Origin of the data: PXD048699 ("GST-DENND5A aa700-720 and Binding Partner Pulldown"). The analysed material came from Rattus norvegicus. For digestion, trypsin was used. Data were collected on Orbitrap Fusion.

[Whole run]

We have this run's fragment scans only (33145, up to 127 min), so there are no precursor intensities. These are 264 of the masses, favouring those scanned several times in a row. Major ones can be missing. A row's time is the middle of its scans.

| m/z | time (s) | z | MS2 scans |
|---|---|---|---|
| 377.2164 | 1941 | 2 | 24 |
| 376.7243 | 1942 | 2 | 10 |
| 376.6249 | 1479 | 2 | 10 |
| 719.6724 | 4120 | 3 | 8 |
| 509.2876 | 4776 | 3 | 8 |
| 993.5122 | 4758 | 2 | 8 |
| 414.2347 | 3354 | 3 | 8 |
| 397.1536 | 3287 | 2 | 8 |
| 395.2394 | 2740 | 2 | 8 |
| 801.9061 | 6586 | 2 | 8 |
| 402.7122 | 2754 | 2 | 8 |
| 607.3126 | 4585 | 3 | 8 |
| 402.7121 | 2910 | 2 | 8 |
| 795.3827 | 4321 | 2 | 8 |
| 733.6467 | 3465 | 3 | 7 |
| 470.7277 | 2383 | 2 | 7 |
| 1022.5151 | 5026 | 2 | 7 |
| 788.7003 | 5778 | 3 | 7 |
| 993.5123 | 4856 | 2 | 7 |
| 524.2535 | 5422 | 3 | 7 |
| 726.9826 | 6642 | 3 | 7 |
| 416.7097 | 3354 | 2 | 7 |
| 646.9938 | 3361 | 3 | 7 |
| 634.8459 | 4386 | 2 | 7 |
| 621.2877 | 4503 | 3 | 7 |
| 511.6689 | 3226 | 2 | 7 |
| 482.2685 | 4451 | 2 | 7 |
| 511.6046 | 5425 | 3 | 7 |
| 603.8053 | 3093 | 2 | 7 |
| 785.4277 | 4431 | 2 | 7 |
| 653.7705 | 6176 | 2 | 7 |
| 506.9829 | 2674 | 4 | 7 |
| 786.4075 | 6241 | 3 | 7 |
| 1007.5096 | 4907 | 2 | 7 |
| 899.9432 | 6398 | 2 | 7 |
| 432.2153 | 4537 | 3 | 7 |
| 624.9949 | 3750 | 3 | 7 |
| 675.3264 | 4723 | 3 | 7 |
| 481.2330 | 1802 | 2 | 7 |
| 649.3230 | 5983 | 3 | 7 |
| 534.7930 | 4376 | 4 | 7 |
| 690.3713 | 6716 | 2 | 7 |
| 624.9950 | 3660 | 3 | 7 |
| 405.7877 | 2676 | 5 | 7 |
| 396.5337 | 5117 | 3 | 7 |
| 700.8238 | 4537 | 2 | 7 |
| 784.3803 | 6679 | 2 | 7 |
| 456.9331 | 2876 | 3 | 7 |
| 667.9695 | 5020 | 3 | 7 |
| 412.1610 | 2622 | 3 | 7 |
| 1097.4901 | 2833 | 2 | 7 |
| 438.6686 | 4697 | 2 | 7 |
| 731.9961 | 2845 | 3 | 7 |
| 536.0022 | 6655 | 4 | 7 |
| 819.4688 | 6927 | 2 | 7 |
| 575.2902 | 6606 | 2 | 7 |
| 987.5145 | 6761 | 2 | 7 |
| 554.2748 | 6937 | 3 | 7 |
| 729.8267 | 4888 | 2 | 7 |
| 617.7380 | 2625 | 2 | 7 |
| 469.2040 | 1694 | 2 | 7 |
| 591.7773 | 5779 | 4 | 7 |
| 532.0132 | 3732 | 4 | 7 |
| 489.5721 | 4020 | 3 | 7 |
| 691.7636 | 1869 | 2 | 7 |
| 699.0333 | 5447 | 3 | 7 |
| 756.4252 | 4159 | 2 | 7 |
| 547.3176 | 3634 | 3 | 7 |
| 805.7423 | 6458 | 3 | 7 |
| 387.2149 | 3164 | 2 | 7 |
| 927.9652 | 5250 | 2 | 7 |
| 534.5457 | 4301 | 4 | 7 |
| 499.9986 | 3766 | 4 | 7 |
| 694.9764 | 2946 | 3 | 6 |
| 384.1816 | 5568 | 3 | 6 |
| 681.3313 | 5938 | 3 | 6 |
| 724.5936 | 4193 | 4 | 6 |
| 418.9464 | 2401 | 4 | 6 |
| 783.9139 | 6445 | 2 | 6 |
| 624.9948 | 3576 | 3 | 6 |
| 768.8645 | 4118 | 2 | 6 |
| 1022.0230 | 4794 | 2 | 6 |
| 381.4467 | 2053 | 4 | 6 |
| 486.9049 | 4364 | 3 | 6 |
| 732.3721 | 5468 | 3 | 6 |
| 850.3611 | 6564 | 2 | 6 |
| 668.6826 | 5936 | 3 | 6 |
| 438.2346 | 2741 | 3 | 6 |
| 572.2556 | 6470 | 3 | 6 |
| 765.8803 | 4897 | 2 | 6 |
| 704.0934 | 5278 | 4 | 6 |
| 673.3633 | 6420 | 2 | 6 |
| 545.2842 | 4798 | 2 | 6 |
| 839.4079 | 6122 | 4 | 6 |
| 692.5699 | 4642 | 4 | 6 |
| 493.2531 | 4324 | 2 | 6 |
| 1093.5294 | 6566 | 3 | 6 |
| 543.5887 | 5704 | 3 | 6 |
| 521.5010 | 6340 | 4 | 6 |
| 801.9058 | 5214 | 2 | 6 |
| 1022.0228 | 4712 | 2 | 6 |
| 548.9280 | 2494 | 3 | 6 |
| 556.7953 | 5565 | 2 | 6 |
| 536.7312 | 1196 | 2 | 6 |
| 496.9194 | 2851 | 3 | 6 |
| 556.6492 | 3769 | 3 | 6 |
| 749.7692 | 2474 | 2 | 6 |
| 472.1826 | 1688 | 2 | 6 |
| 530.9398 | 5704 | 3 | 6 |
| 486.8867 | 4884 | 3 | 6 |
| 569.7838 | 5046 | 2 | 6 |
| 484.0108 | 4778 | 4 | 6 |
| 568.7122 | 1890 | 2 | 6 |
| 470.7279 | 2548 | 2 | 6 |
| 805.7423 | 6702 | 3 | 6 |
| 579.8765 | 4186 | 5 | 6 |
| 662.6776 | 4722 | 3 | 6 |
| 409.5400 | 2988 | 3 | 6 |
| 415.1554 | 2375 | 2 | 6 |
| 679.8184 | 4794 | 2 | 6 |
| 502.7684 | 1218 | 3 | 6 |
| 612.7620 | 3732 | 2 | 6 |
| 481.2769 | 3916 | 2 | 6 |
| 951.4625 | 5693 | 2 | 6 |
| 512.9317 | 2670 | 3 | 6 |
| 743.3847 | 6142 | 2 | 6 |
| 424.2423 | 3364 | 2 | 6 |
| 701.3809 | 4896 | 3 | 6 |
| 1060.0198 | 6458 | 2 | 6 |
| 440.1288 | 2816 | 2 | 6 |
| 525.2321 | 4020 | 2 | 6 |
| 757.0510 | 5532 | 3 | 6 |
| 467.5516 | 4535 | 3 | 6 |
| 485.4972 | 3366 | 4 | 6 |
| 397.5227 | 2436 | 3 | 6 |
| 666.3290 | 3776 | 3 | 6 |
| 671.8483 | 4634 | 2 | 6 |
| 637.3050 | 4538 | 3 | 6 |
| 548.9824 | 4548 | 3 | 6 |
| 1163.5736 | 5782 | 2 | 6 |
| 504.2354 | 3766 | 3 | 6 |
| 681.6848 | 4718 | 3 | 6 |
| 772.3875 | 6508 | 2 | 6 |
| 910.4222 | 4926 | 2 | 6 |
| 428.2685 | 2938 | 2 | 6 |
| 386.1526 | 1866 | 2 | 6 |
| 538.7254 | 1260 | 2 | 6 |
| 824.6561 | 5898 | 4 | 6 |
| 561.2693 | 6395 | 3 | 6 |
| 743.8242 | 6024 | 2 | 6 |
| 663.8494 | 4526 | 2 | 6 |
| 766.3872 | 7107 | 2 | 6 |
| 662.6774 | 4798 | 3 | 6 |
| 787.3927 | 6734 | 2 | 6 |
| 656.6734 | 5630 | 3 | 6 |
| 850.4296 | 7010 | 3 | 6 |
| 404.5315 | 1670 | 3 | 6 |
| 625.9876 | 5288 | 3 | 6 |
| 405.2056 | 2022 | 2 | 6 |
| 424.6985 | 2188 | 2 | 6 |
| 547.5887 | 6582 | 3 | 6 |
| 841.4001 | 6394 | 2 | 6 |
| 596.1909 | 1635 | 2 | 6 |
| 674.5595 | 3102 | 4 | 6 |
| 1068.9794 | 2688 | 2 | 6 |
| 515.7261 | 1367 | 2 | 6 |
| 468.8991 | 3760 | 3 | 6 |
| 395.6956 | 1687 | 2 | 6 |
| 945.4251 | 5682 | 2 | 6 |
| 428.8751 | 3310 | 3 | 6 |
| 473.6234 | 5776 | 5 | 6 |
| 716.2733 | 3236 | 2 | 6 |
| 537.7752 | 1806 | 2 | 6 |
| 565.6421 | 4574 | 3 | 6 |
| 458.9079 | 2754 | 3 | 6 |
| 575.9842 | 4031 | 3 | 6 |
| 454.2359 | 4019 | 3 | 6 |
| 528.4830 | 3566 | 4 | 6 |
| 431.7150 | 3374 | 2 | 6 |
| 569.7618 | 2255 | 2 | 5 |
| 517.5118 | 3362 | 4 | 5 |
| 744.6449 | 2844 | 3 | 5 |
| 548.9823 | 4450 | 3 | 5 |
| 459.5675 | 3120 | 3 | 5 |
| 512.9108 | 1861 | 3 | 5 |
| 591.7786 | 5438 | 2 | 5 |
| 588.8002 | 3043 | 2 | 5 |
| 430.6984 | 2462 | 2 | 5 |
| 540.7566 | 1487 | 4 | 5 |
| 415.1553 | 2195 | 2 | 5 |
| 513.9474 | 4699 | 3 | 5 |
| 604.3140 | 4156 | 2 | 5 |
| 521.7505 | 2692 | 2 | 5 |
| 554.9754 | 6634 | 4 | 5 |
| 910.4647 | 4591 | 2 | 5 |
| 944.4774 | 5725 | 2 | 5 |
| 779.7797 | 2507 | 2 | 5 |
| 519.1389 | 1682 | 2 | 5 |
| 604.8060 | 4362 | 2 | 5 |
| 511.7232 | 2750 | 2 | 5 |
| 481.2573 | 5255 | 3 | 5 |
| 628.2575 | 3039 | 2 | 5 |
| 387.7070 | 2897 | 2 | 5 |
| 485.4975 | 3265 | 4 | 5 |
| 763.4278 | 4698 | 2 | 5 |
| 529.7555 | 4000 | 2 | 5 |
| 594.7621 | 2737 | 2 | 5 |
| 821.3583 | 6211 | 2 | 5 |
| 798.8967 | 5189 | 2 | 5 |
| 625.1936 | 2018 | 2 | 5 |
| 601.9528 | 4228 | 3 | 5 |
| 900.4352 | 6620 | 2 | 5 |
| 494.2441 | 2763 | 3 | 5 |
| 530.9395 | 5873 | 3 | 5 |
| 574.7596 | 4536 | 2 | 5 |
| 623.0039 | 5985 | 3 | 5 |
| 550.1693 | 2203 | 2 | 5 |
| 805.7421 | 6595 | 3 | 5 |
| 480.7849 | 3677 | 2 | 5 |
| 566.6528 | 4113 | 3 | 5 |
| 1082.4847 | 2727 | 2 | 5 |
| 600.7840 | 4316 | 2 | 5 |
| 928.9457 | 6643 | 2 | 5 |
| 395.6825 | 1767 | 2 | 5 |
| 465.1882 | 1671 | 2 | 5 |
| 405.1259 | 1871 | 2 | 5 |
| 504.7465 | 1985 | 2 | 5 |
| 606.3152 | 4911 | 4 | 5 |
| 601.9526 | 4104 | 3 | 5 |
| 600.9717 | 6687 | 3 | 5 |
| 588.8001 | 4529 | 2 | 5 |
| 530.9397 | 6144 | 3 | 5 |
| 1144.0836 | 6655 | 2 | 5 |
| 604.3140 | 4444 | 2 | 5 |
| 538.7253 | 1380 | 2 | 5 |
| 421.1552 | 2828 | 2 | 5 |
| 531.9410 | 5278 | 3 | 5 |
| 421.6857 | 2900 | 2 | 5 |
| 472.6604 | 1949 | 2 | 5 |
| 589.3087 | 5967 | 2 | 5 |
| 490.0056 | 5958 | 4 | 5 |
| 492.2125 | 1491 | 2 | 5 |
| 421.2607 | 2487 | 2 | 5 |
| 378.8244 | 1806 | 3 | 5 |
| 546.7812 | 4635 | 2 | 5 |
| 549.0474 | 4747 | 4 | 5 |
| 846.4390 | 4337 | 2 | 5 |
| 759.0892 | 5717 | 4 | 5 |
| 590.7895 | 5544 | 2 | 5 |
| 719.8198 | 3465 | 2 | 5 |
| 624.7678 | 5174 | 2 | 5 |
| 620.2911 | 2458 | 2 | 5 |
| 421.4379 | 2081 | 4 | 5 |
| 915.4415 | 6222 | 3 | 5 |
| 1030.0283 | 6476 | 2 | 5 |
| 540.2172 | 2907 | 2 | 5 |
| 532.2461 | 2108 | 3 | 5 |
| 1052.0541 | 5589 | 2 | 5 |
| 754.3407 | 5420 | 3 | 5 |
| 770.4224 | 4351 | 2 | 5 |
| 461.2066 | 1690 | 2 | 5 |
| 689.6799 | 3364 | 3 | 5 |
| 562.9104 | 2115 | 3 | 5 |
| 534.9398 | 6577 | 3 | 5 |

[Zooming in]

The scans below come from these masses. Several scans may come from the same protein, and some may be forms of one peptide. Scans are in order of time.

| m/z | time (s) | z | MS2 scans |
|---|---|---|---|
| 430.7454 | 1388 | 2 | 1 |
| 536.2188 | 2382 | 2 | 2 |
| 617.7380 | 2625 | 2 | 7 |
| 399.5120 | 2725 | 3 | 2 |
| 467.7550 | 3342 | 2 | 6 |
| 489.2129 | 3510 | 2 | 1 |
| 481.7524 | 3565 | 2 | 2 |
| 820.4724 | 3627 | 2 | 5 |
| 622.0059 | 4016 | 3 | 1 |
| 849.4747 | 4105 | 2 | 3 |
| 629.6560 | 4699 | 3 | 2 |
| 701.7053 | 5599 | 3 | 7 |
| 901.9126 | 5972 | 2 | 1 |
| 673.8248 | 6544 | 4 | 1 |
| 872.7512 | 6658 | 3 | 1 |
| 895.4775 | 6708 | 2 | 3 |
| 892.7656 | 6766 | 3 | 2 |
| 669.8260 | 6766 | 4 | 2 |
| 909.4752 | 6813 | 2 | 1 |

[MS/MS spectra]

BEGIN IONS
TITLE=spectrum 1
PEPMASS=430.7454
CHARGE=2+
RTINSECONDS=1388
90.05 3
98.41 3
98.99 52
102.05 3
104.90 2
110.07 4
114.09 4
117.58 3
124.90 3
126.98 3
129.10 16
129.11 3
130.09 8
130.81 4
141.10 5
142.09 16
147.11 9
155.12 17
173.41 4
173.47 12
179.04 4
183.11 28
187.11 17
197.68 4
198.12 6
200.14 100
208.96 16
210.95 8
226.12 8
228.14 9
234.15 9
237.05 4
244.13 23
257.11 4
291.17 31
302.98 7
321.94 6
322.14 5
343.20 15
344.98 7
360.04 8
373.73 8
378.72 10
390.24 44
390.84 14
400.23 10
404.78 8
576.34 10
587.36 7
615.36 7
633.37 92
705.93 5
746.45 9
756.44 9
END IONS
Top candidate: NLGK[+58.0055]VGSK (leaning)
Fragment assignments: [(129.10, "y1-H2O"), (130.09, "y1-NH3"), (147.11, "y1"), (187.11, "y4-NH3++"), (200.14, "a2"), (228.14, "b2"), (234.15, "y2"), (244.13, "internal GK[+58.0055]"), (291.17, "y3"), (343.20, "internal GK[+58.0055]V"), (373.73, "y7++"), (390.24, "y4"), (400.23, "internal GK[+58.0055]VG"), (576.34, "y5"), (615.36, "y6-H2O"), (633.37, "y6"), (746.45, "y7")]

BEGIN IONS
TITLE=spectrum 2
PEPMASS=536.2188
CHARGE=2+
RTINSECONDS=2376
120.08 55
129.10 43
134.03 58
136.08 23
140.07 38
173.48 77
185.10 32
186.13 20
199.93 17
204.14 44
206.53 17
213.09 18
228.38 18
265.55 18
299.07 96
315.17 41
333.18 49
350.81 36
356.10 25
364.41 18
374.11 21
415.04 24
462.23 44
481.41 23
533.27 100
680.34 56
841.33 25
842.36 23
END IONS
Top candidate: ETC[+58.0055]FAEEGK (confident)
Fragment assignments: [(120.08, "immonium F"), (129.10, "y1-H2O"), (186.13, "y2-H2O"), (204.14, "y2"), (213.09, "b2-H2O"), (315.17, "y3-H2O"), (333.18, "y3"), (374.11, "b3-H2O"), (462.23, "y4"), (533.27, "y5"), (680.34, "y6")]

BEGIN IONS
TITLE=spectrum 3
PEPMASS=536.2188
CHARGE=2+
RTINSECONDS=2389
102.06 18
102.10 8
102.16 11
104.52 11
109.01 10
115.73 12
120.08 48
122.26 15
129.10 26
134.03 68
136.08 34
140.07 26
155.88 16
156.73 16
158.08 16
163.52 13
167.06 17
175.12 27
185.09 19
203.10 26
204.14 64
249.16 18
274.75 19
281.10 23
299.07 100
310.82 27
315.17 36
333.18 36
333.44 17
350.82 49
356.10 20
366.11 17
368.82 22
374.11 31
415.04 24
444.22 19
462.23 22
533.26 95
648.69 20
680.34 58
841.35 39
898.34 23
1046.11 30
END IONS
Same precursor as scan 2 and at about the same time. Shared peaks include scan 2's y2, y3, y4, y5 and y6.
Top candidate: ETC[+58.0055]FAEEGK (confident)
Fragment assignments: [(102.06, "a1"), (120.08, "immonium F"), (129.10, "y1-H2O"), (203.10, "a2"), (204.14, "y2"), (315.17, "y3-H2O"), (333.18, "y3"), (374.11, "b3-H2O"), (444.22, "y4-H2O"), (462.23, "y4"), (533.26, "y5"), (680.34, "y6"), (841.35, "y7")]

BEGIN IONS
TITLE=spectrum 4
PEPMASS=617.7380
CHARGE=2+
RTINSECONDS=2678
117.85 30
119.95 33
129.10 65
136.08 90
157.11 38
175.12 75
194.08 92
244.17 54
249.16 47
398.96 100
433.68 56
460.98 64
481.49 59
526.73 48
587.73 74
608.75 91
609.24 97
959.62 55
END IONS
Top candidate: unknown

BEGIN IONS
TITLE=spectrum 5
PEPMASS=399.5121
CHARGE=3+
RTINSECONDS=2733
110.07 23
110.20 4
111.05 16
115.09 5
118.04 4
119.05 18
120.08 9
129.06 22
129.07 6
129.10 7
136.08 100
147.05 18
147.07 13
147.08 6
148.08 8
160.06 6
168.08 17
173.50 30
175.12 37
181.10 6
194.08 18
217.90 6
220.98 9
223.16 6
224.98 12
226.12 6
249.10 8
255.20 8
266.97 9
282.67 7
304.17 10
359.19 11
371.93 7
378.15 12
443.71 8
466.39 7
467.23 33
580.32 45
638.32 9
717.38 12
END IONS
Top candidate: no peptide assigned

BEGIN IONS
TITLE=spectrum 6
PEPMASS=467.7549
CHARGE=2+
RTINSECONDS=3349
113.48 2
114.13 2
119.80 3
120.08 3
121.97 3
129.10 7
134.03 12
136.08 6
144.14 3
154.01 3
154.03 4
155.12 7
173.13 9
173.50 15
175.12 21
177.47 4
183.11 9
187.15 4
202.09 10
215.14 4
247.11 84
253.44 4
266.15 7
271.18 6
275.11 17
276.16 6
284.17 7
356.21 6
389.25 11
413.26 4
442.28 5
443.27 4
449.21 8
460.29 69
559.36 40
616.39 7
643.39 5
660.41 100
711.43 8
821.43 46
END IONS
Top candidate: LC[+58.0055]TVATLR (confident)
Fragment assignments: [(175.12, "y1"), (187.15, "internal TL-CO"), (215.14, "internal TL"), (247.11, "a2"), (271.18, "y2-NH3"), (275.11, "b2"), (389.25, "y3"), (442.28, "y4-H2O"), (443.27, "y4-NH3"), (460.29, "y4"), (559.36, "y5"), (643.39, "y6-NH3"), (660.41, "y6"), (821.43, "y7")]

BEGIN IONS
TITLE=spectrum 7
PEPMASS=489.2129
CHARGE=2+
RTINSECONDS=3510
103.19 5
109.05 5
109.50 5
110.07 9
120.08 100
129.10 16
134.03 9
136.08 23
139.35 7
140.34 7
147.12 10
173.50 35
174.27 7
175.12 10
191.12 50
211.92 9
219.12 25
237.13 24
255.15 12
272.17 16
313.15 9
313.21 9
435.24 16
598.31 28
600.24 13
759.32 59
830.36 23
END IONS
Top candidate: FAC[+58.0055]YYPR (confident)
Fragment assignments: [(120.08, "immonium F"), (136.08, "immonium Y"), (175.12, "y1"), (191.12, "a2"), (219.12, "b2"), (255.15, "y2-NH3"), (272.17, "y2"), (435.24, "y3"), (598.31, "y4"), (759.32, "y5"), (830.36, "y6")]

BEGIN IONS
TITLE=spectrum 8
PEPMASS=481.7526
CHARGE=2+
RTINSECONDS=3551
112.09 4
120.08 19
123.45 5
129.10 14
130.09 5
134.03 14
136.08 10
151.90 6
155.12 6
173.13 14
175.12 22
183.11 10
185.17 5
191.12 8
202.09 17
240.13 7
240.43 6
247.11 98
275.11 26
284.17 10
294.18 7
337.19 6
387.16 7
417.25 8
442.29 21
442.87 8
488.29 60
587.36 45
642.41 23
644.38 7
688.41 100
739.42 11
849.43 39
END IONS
Relative to scan 6, the neutral mass is about 28.00 Da heavier. Shared peaks include scan 6's b2 and y1. Shifted by that mass: that scan's y3 to 417.25, y4 to 488.29, y5 to 587.36, y6 to 688.41, y7 to 849.43.
Top candidate: LC[+58.0055]TVAT[+27.9949]LR (fairly confident)
Fragment assignments: [(112.09, "immonium R-NH3"), (175.12, "y1"), (247.11, "a2"), (275.11, "b2"), (294.18, "y5++"), (417.25, "y3"), (488.29, "y4"), (587.36, "y5"), (688.41, "y6"), (849.43, "y7")]

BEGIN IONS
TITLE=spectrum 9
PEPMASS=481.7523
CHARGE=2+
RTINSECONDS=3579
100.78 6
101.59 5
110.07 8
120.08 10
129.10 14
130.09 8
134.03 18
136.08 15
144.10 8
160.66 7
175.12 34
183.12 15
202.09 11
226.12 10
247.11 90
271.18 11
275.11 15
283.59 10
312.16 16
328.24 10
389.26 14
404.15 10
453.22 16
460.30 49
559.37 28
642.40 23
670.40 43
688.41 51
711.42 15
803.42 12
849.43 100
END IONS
The same precursor as scan 8 and at about the same time. A modification may sit on another residue here, which would move the fragments between the two sites. The peaks in common include that scan's b2, y1, y6 and y7.
Top candidate: LC[+58.0055]T[+27.9949]VATLR (fairly confident)
Fragment assignments: [(175.12, "y1"), (247.11, "a2"), (271.18, "y2-NH3"), (275.11, "b2"), (389.26, "y3"), (404.15, "b3"), (460.30, "y4"), (559.37, "y5"), (670.40, "y6-H2O"), (688.41, "y6"), (849.43, "y7")]

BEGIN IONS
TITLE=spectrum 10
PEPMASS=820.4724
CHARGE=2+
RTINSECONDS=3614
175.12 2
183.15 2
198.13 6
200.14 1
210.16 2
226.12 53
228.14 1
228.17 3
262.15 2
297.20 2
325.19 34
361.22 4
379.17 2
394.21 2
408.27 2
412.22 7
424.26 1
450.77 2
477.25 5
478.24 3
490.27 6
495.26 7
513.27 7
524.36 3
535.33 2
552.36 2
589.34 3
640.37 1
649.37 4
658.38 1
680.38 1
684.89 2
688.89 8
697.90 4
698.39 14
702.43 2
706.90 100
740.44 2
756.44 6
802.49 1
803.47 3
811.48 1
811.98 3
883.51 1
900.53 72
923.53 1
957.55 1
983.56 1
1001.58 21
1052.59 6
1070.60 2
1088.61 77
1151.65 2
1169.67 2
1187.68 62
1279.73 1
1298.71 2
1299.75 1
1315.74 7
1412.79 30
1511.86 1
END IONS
Top candidate: KVPQVSTPTLVEVSR (confident)
Fragment assignments: [(175.12, "y1"), (198.13, "internal PQ-CO"), (200.14, "internal QV-CO"), (210.16, "b2-H2O"), (226.12, "internal PQ"), (228.14, "internal QV"), (228.17, "b2"), (262.15, "y2"), (325.19, "internal VPQ"), (361.22, "y3"), (412.22, "internal PQVS"), (424.26, "internal VPQV"), (450.77, "y8++"), (490.27, "y4"), (513.27, "internal PQVST"), (524.36, "a5"), (535.33, "b5-NH3"), (552.36, "b5"), (589.34, "y5"), (640.37, "b12++"), (649.37, "y12-H2O++"), (658.38, "y12++"), (697.90, "y13-H2O++"), (698.39, "y13-NH3++"), (702.43, "y6"), (706.90, "y13++"), (740.44, "b7"), (756.44, "y14++"), (803.47, "y7"), (811.48, "parent-H2O++"), (811.98, "parent-NH3++"), (900.53, "y8"), (983.56, "y9-H2O"), (1001.58, "y9"), (1070.60, "y10-H2O"), (1088.61, "y10"), (1169.67, "y11-H2O"), (1187.68, "y11"), (1279.73, "b12"), (1298.71, "y12-NH3"), (1315.74, "y12"), (1412.79, "y13"), (1511.86, "y14")]

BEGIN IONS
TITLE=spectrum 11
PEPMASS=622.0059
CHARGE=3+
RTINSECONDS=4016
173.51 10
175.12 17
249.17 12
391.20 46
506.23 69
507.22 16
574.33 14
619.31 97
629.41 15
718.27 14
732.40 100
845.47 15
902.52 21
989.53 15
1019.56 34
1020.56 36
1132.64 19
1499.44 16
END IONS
Top candidate: KLTSGSLSTSGILLDSER (fairly confident)
Fragment assignments: [(175.12, "y1"), (391.20, "y3"), (506.23, "y4"), (574.33, "b6"), (619.31, "y5"), (732.40, "y6"), (845.47, "y7"), (902.52, "y8"), (989.53, "y9"), (1019.56, "b11"), (1020.56, "b11 isotope"), (1132.64, "b12")]

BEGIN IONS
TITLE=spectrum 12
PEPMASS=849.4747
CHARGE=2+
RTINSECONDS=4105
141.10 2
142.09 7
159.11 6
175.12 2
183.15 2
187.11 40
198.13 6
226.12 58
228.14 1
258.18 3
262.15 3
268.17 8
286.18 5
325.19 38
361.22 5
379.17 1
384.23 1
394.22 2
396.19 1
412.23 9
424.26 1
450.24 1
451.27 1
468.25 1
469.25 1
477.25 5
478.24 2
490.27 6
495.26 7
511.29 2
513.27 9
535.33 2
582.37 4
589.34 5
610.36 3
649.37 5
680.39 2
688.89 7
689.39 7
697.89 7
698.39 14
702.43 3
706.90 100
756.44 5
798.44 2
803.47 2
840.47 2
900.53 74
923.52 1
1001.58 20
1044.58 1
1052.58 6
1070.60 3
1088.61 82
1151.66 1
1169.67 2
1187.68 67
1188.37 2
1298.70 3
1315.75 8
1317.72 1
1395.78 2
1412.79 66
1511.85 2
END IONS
Relative to scan 10, this peptide measures about 58.00 Da heavier. The peaks in common include that scan's y9, y10, y11, y12, y13, y13++, y14 and y14++. Shifted by that mass: that scan's b2 to 286.18, b5 to 610.36, b7 to 798.44.
Top candidate: K[+58.0055]VPQVSTPTLVEVSR (leaning)
Fragment assignments: [(159.11, "a1"), (175.12, "y1"), (187.11, "internal VS"), (198.13, "internal PQ-CO"), (226.12, "internal PQ"), (228.14, "internal QV"), (258.18, "a2"), (262.15, "y2"), (268.17, "b2-H2O"), (286.18, "b2"), (325.19, "internal VPQ"), (361.22, "y3"), (412.23, "internal PQVS"), (424.26, "internal VPQV"), (490.27, "y4"), (511.29, "b4"), (513.27, "internal PQVST"), (582.37, "a5"), (589.34, "y5"), (610.36, "b5"), (649.37, "y12-H2O++"), (697.89, "y13-H2O++"), (698.39, "y13-NH3++"), (702.43, "y6"), (706.90, "y13++"), (756.44, "y14++"), (798.44, "b7"), (803.47, "y7"), (840.47, "parent-H2O++"), (900.53, "y8"), (1001.58, "y9"), (1070.60, "y10-H2O"), (1088.61, "y10"), (1169.67, "y11-H2O"), (1187.68, "y11"), (1298.70, "y12-NH3"), (1315.75, "y12"), (1395.78, "y13-NH3"), (1412.79, "y13"), (1511.85, "y14")]

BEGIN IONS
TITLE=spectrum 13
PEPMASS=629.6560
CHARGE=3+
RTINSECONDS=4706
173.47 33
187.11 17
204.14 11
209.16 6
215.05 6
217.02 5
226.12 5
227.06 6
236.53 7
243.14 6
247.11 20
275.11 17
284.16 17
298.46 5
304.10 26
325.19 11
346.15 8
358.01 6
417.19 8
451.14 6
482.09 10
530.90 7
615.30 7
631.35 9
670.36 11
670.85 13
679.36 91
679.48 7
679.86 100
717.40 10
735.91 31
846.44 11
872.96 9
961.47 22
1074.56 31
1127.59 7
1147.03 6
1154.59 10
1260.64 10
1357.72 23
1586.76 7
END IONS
Top candidate: AAC[+58.0055]LLPK[+58.0055]LDELRDEGK (leaning)
Fragment assignments: [(187.11, "y2-NH3"), (204.14, "y2"), (243.14, "internal EL"), (247.11, "internal C[+58.0055]L-CO"), (275.11, "internal C[+58.0055]L"), (284.16, "internal PK[+58.0055]"), (304.10, "b3"), (346.15, "internal AC[+58.0055]L"), (417.19, "b4"), (670.36, "y11-H2O++"), (670.85, "y11-NH3++"), (679.36, "y11++"), (679.86, "y11++ isotope"), (717.40, "y6"), (735.91, "y12++"), (846.44, "y7"), (872.96, "y14++"), (961.47, "y8"), (1074.56, "y9"), (1357.72, "y11")]

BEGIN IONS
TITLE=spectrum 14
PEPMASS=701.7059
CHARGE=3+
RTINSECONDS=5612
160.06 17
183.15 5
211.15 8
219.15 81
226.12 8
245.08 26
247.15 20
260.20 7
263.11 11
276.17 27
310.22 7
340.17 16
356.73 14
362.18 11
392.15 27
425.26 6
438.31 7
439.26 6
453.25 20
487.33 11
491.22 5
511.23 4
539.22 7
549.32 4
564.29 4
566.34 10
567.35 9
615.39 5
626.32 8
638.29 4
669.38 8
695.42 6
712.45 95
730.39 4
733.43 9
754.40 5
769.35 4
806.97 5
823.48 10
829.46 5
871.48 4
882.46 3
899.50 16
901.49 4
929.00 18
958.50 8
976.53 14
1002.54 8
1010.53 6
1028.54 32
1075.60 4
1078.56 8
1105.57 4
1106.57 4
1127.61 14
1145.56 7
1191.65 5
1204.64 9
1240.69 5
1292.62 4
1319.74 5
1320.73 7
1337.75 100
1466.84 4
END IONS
Top candidate: unassigned

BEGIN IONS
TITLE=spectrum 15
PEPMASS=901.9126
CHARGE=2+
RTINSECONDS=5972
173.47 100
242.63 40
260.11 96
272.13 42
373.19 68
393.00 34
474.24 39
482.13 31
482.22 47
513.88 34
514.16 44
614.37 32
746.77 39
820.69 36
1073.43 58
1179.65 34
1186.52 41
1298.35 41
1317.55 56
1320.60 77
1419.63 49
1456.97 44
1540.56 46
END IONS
Top candidate: MQLIMLC[+58.0055]YNPDFEK (fairly confident)
Fragment assignments: [(260.11, "b2"), (373.19, "b3"), (1073.43, "y8"), (1186.52, "y9"), (1317.55, "y10")]

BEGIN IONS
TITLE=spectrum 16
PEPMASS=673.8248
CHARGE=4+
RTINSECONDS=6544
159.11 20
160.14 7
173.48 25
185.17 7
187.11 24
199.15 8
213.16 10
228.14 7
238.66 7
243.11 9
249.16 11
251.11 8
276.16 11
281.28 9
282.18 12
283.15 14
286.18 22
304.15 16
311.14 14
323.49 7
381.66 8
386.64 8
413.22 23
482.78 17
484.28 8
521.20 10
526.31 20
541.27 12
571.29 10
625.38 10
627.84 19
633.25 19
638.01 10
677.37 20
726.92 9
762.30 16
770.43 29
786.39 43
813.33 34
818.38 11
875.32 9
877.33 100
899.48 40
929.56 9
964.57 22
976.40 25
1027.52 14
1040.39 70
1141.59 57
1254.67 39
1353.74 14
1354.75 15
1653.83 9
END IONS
Top candidate: RM[+15.9949]PC[+58.0055]AEDYLSVVLNQLC[+58.0055]VLHEK (confident)
Fragment assignments: [(159.11, "internal SV-CO"), (185.17, "internal VL-CO"), (187.11, "internal SV"), (199.15, "internal VV"), (213.16, "internal VL"), (228.14, "internal LN"), (243.11, "internal NQ"), (276.16, "y2"), (286.18, "internal SVV"), (304.15, "b2"), (381.66, "b6++"), (413.22, "y3"), (526.31, "y4"), (571.29, "y9++"), (625.38, "y5"), (627.84, "y10++"), (633.25, "b5"), (677.37, "y11++"), (726.92, "y12++"), (762.30, "b6"), (770.43, "y13++"), (786.39, "y6"), (813.33, "b7-CH4SO"), (877.33, "b7"), (899.48, "y15-H2O++"), (976.40, "b8-CH4SO"), (1040.39, "b8"), (1141.59, "y9"), (1254.67, "y10"), (1353.74, "y11"), (1354.75, "y11 isotope")]

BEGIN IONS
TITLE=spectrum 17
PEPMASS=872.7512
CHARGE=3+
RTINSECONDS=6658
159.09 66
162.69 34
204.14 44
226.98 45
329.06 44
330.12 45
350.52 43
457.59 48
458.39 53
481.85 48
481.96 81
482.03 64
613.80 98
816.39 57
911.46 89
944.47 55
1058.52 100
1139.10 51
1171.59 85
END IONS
Top candidate: unknown

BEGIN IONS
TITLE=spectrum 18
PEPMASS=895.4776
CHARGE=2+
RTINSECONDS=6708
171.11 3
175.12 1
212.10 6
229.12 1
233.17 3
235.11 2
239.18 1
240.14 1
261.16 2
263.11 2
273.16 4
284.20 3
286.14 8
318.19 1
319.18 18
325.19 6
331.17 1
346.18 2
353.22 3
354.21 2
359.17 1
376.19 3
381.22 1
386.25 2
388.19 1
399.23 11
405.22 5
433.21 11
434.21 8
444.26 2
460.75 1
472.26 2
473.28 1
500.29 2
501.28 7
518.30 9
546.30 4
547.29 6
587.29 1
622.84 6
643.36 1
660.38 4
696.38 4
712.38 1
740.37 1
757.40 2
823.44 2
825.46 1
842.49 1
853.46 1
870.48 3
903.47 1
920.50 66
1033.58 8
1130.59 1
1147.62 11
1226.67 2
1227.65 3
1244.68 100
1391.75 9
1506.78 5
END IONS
Top candidate: LGLDFPNLPYLIDGSR (confident)
Fragment assignments: [(171.11, "b2"), (175.12, "y1"), (212.10, "internal PN"), (229.12, "internal LD"), (235.11, "internal DF-CO"), (263.11, "internal DF"), (284.20, "b3"), (286.14, "internal GLD"), (319.18, "y3"), (325.19, "internal PNL"), (359.17, "internal FPN"), (376.19, "internal LDF"), (381.22, "b4-H2O"), (399.23, "b4"), (433.21, "internal GLDF"), (434.21, "y4"), (460.75, "y8++"), (472.26, "internal FPNL"), (518.30, "a5"), (546.30, "b5"), (547.29, "y5"), (622.84, "y11++"), (643.36, "b6"), (660.38, "y6"), (696.38, "y12++"), (740.37, "b7-NH3"), (757.40, "b7"), (823.44, "y7"), (842.49, "a8"), (853.46, "b8-NH3"), (870.48, "b8"), (903.47, "y8-NH3"), (920.50, "y8"), (1033.58, "y9"), (1130.59, "b10"), (1147.62, "y10"), (1226.67, "y11-H2O"), (1227.65, "y11-NH3"), (1244.68, "y11"), (1391.75, "y12"), (1506.78, "y13")]

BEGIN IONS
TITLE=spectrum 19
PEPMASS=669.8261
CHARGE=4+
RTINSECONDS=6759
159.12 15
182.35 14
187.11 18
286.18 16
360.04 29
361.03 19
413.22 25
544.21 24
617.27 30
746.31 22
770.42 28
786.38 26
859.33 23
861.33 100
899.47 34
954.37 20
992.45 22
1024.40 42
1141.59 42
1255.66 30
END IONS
Compared with scan 16, the neutral mass is about 15.99 Da lighter. The peaks in common include that scan's y3, y6, y9 and y13++. Shifted by that mass: that scan's b5 to 617.27, b6 to 746.31, b7 to 861.33, b8 to 1024.40.
Top candidate: RMPC[+58.0055]AEDYLSVVLNQLC[+58.0055]VLHEK (fairly confident)
Fragment assignments: [(159.12, "internal SV-CO"), (187.11, "internal SV"), (286.18, "internal SVV"), (413.22, "y3"), (617.27, "b5"), (746.31, "b6"), (770.42, "y13++"), (786.38, "y6"), (861.33, "b7"), (899.47, "y7"), (1024.40, "b8"), (1141.59, "y9")]

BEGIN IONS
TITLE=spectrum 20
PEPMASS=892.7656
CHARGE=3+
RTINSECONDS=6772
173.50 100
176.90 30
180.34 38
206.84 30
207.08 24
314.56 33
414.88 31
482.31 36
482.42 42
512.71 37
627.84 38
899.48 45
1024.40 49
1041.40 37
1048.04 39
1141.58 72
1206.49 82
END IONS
The same neutral mass as scan 19, at another charge and at about the same time. Recurring here: that scan's b8, y7 and y9.
Top candidate: RMPC[+58.0055]AEDYLSVVLNQLC[+58.0055]VLHEK (tentative)
Fragment assignments: [(512.71, "b8++"), (627.84, "y10++"), (899.48, "y7"), (1024.40, "b8"), (1141.58, "y9")]

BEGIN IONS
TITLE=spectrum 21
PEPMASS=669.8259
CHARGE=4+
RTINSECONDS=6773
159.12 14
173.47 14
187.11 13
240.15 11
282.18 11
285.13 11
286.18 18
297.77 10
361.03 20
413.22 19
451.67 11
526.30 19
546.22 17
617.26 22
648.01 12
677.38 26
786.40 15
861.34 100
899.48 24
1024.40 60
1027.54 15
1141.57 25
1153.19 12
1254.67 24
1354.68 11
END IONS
Same precursor as scan 19 and at about the same time. Shared peaks include scan 19's b5, b7, b8, y3, y6 and y7.
Top candidate: RMPC[+58.0055]AEDYLSVVLNQLC[+58.0055]VLHEK (fairly confident)
Fragment assignments: [(159.12, "internal SV-CO"), (187.11, "internal SV"), (286.18, "internal SVV"), (413.22, "y3"), (526.30, "y4"), (546.22, "b4"), (617.26, "b5"), (677.38, "y11++"), (786.40, "y6"), (861.34, "b7"), (899.48, "y7"), (1024.40, "b8"), (1027.54, "y8"), (1254.67, "y10")]

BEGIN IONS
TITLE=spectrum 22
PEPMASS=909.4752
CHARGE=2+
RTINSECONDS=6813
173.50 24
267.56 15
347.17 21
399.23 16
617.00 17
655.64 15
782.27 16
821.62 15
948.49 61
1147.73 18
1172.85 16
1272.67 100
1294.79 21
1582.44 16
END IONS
Top candidate: LGLDFPNLPYLIDGS[+27.9949]R (doubtful)
Fragment assignments: [(347.17, "y3"), (399.23, "b4"), (948.49, "y8"), (1272.67, "y11")]

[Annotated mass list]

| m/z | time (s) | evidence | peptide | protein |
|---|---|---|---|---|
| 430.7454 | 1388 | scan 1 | NLGK[+58.0055]VGSK (uncertain) | - |
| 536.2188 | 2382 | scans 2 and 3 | ETC[+58.0055]FAEEGK | - |
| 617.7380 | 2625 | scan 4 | no label | - |
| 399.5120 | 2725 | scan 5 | no label | - |
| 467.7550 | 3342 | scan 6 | LC[+58.0055]TVATLR | - |
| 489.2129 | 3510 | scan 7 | FAC[+58.0055]YYPR | - |
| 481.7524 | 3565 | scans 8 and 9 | LC[+58.0055]T[+27.9949]VATLR | - |
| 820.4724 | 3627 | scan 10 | KVPQVSTPTLVEVSR | - |
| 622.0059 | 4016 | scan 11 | KLTSGSLSTSGILLDSER | - |
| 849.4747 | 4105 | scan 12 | K[+58.0055]VPQVSTPTLVEVSR (uncertain) | - |
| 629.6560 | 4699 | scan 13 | AAC[+58.0055]LLPK[+58.0055]LDELRDEGK (uncertain) | - |
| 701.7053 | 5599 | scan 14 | no label | - |
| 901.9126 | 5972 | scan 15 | MQLIMLC[+58.0055]YNPDFEK | Gstm1 |
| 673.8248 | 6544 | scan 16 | RM[+15.9949]PC[+58.0055]AEDYLSVVLNQLC[+58.0055]VLHEK | - |
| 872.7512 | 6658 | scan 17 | no label | - |
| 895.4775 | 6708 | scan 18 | LGLDFPNLPYLIDGSR | Gstm1 |
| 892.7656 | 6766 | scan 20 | RMPC[+58.0055]AEDYLSVVLNQLC[+58.0055]VLHEK (uncertain) | - |
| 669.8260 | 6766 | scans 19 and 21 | RMPC[+58.0055]AEDYLSVVLNQLC[+58.0055]VLHEK | - |
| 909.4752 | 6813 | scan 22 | LGLDFPNLPYLIDGS[+27.9949]R (only a guess) | Gstm1, if the peptide is right |

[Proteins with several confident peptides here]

- Scans 15 and 18: 2 peptides of Glutathione S-transferase Mu 1 (Gstm1, P04905). These scans cover residues 53-68 and 109-122 of its 218 residues. Scan 22 may belong here too.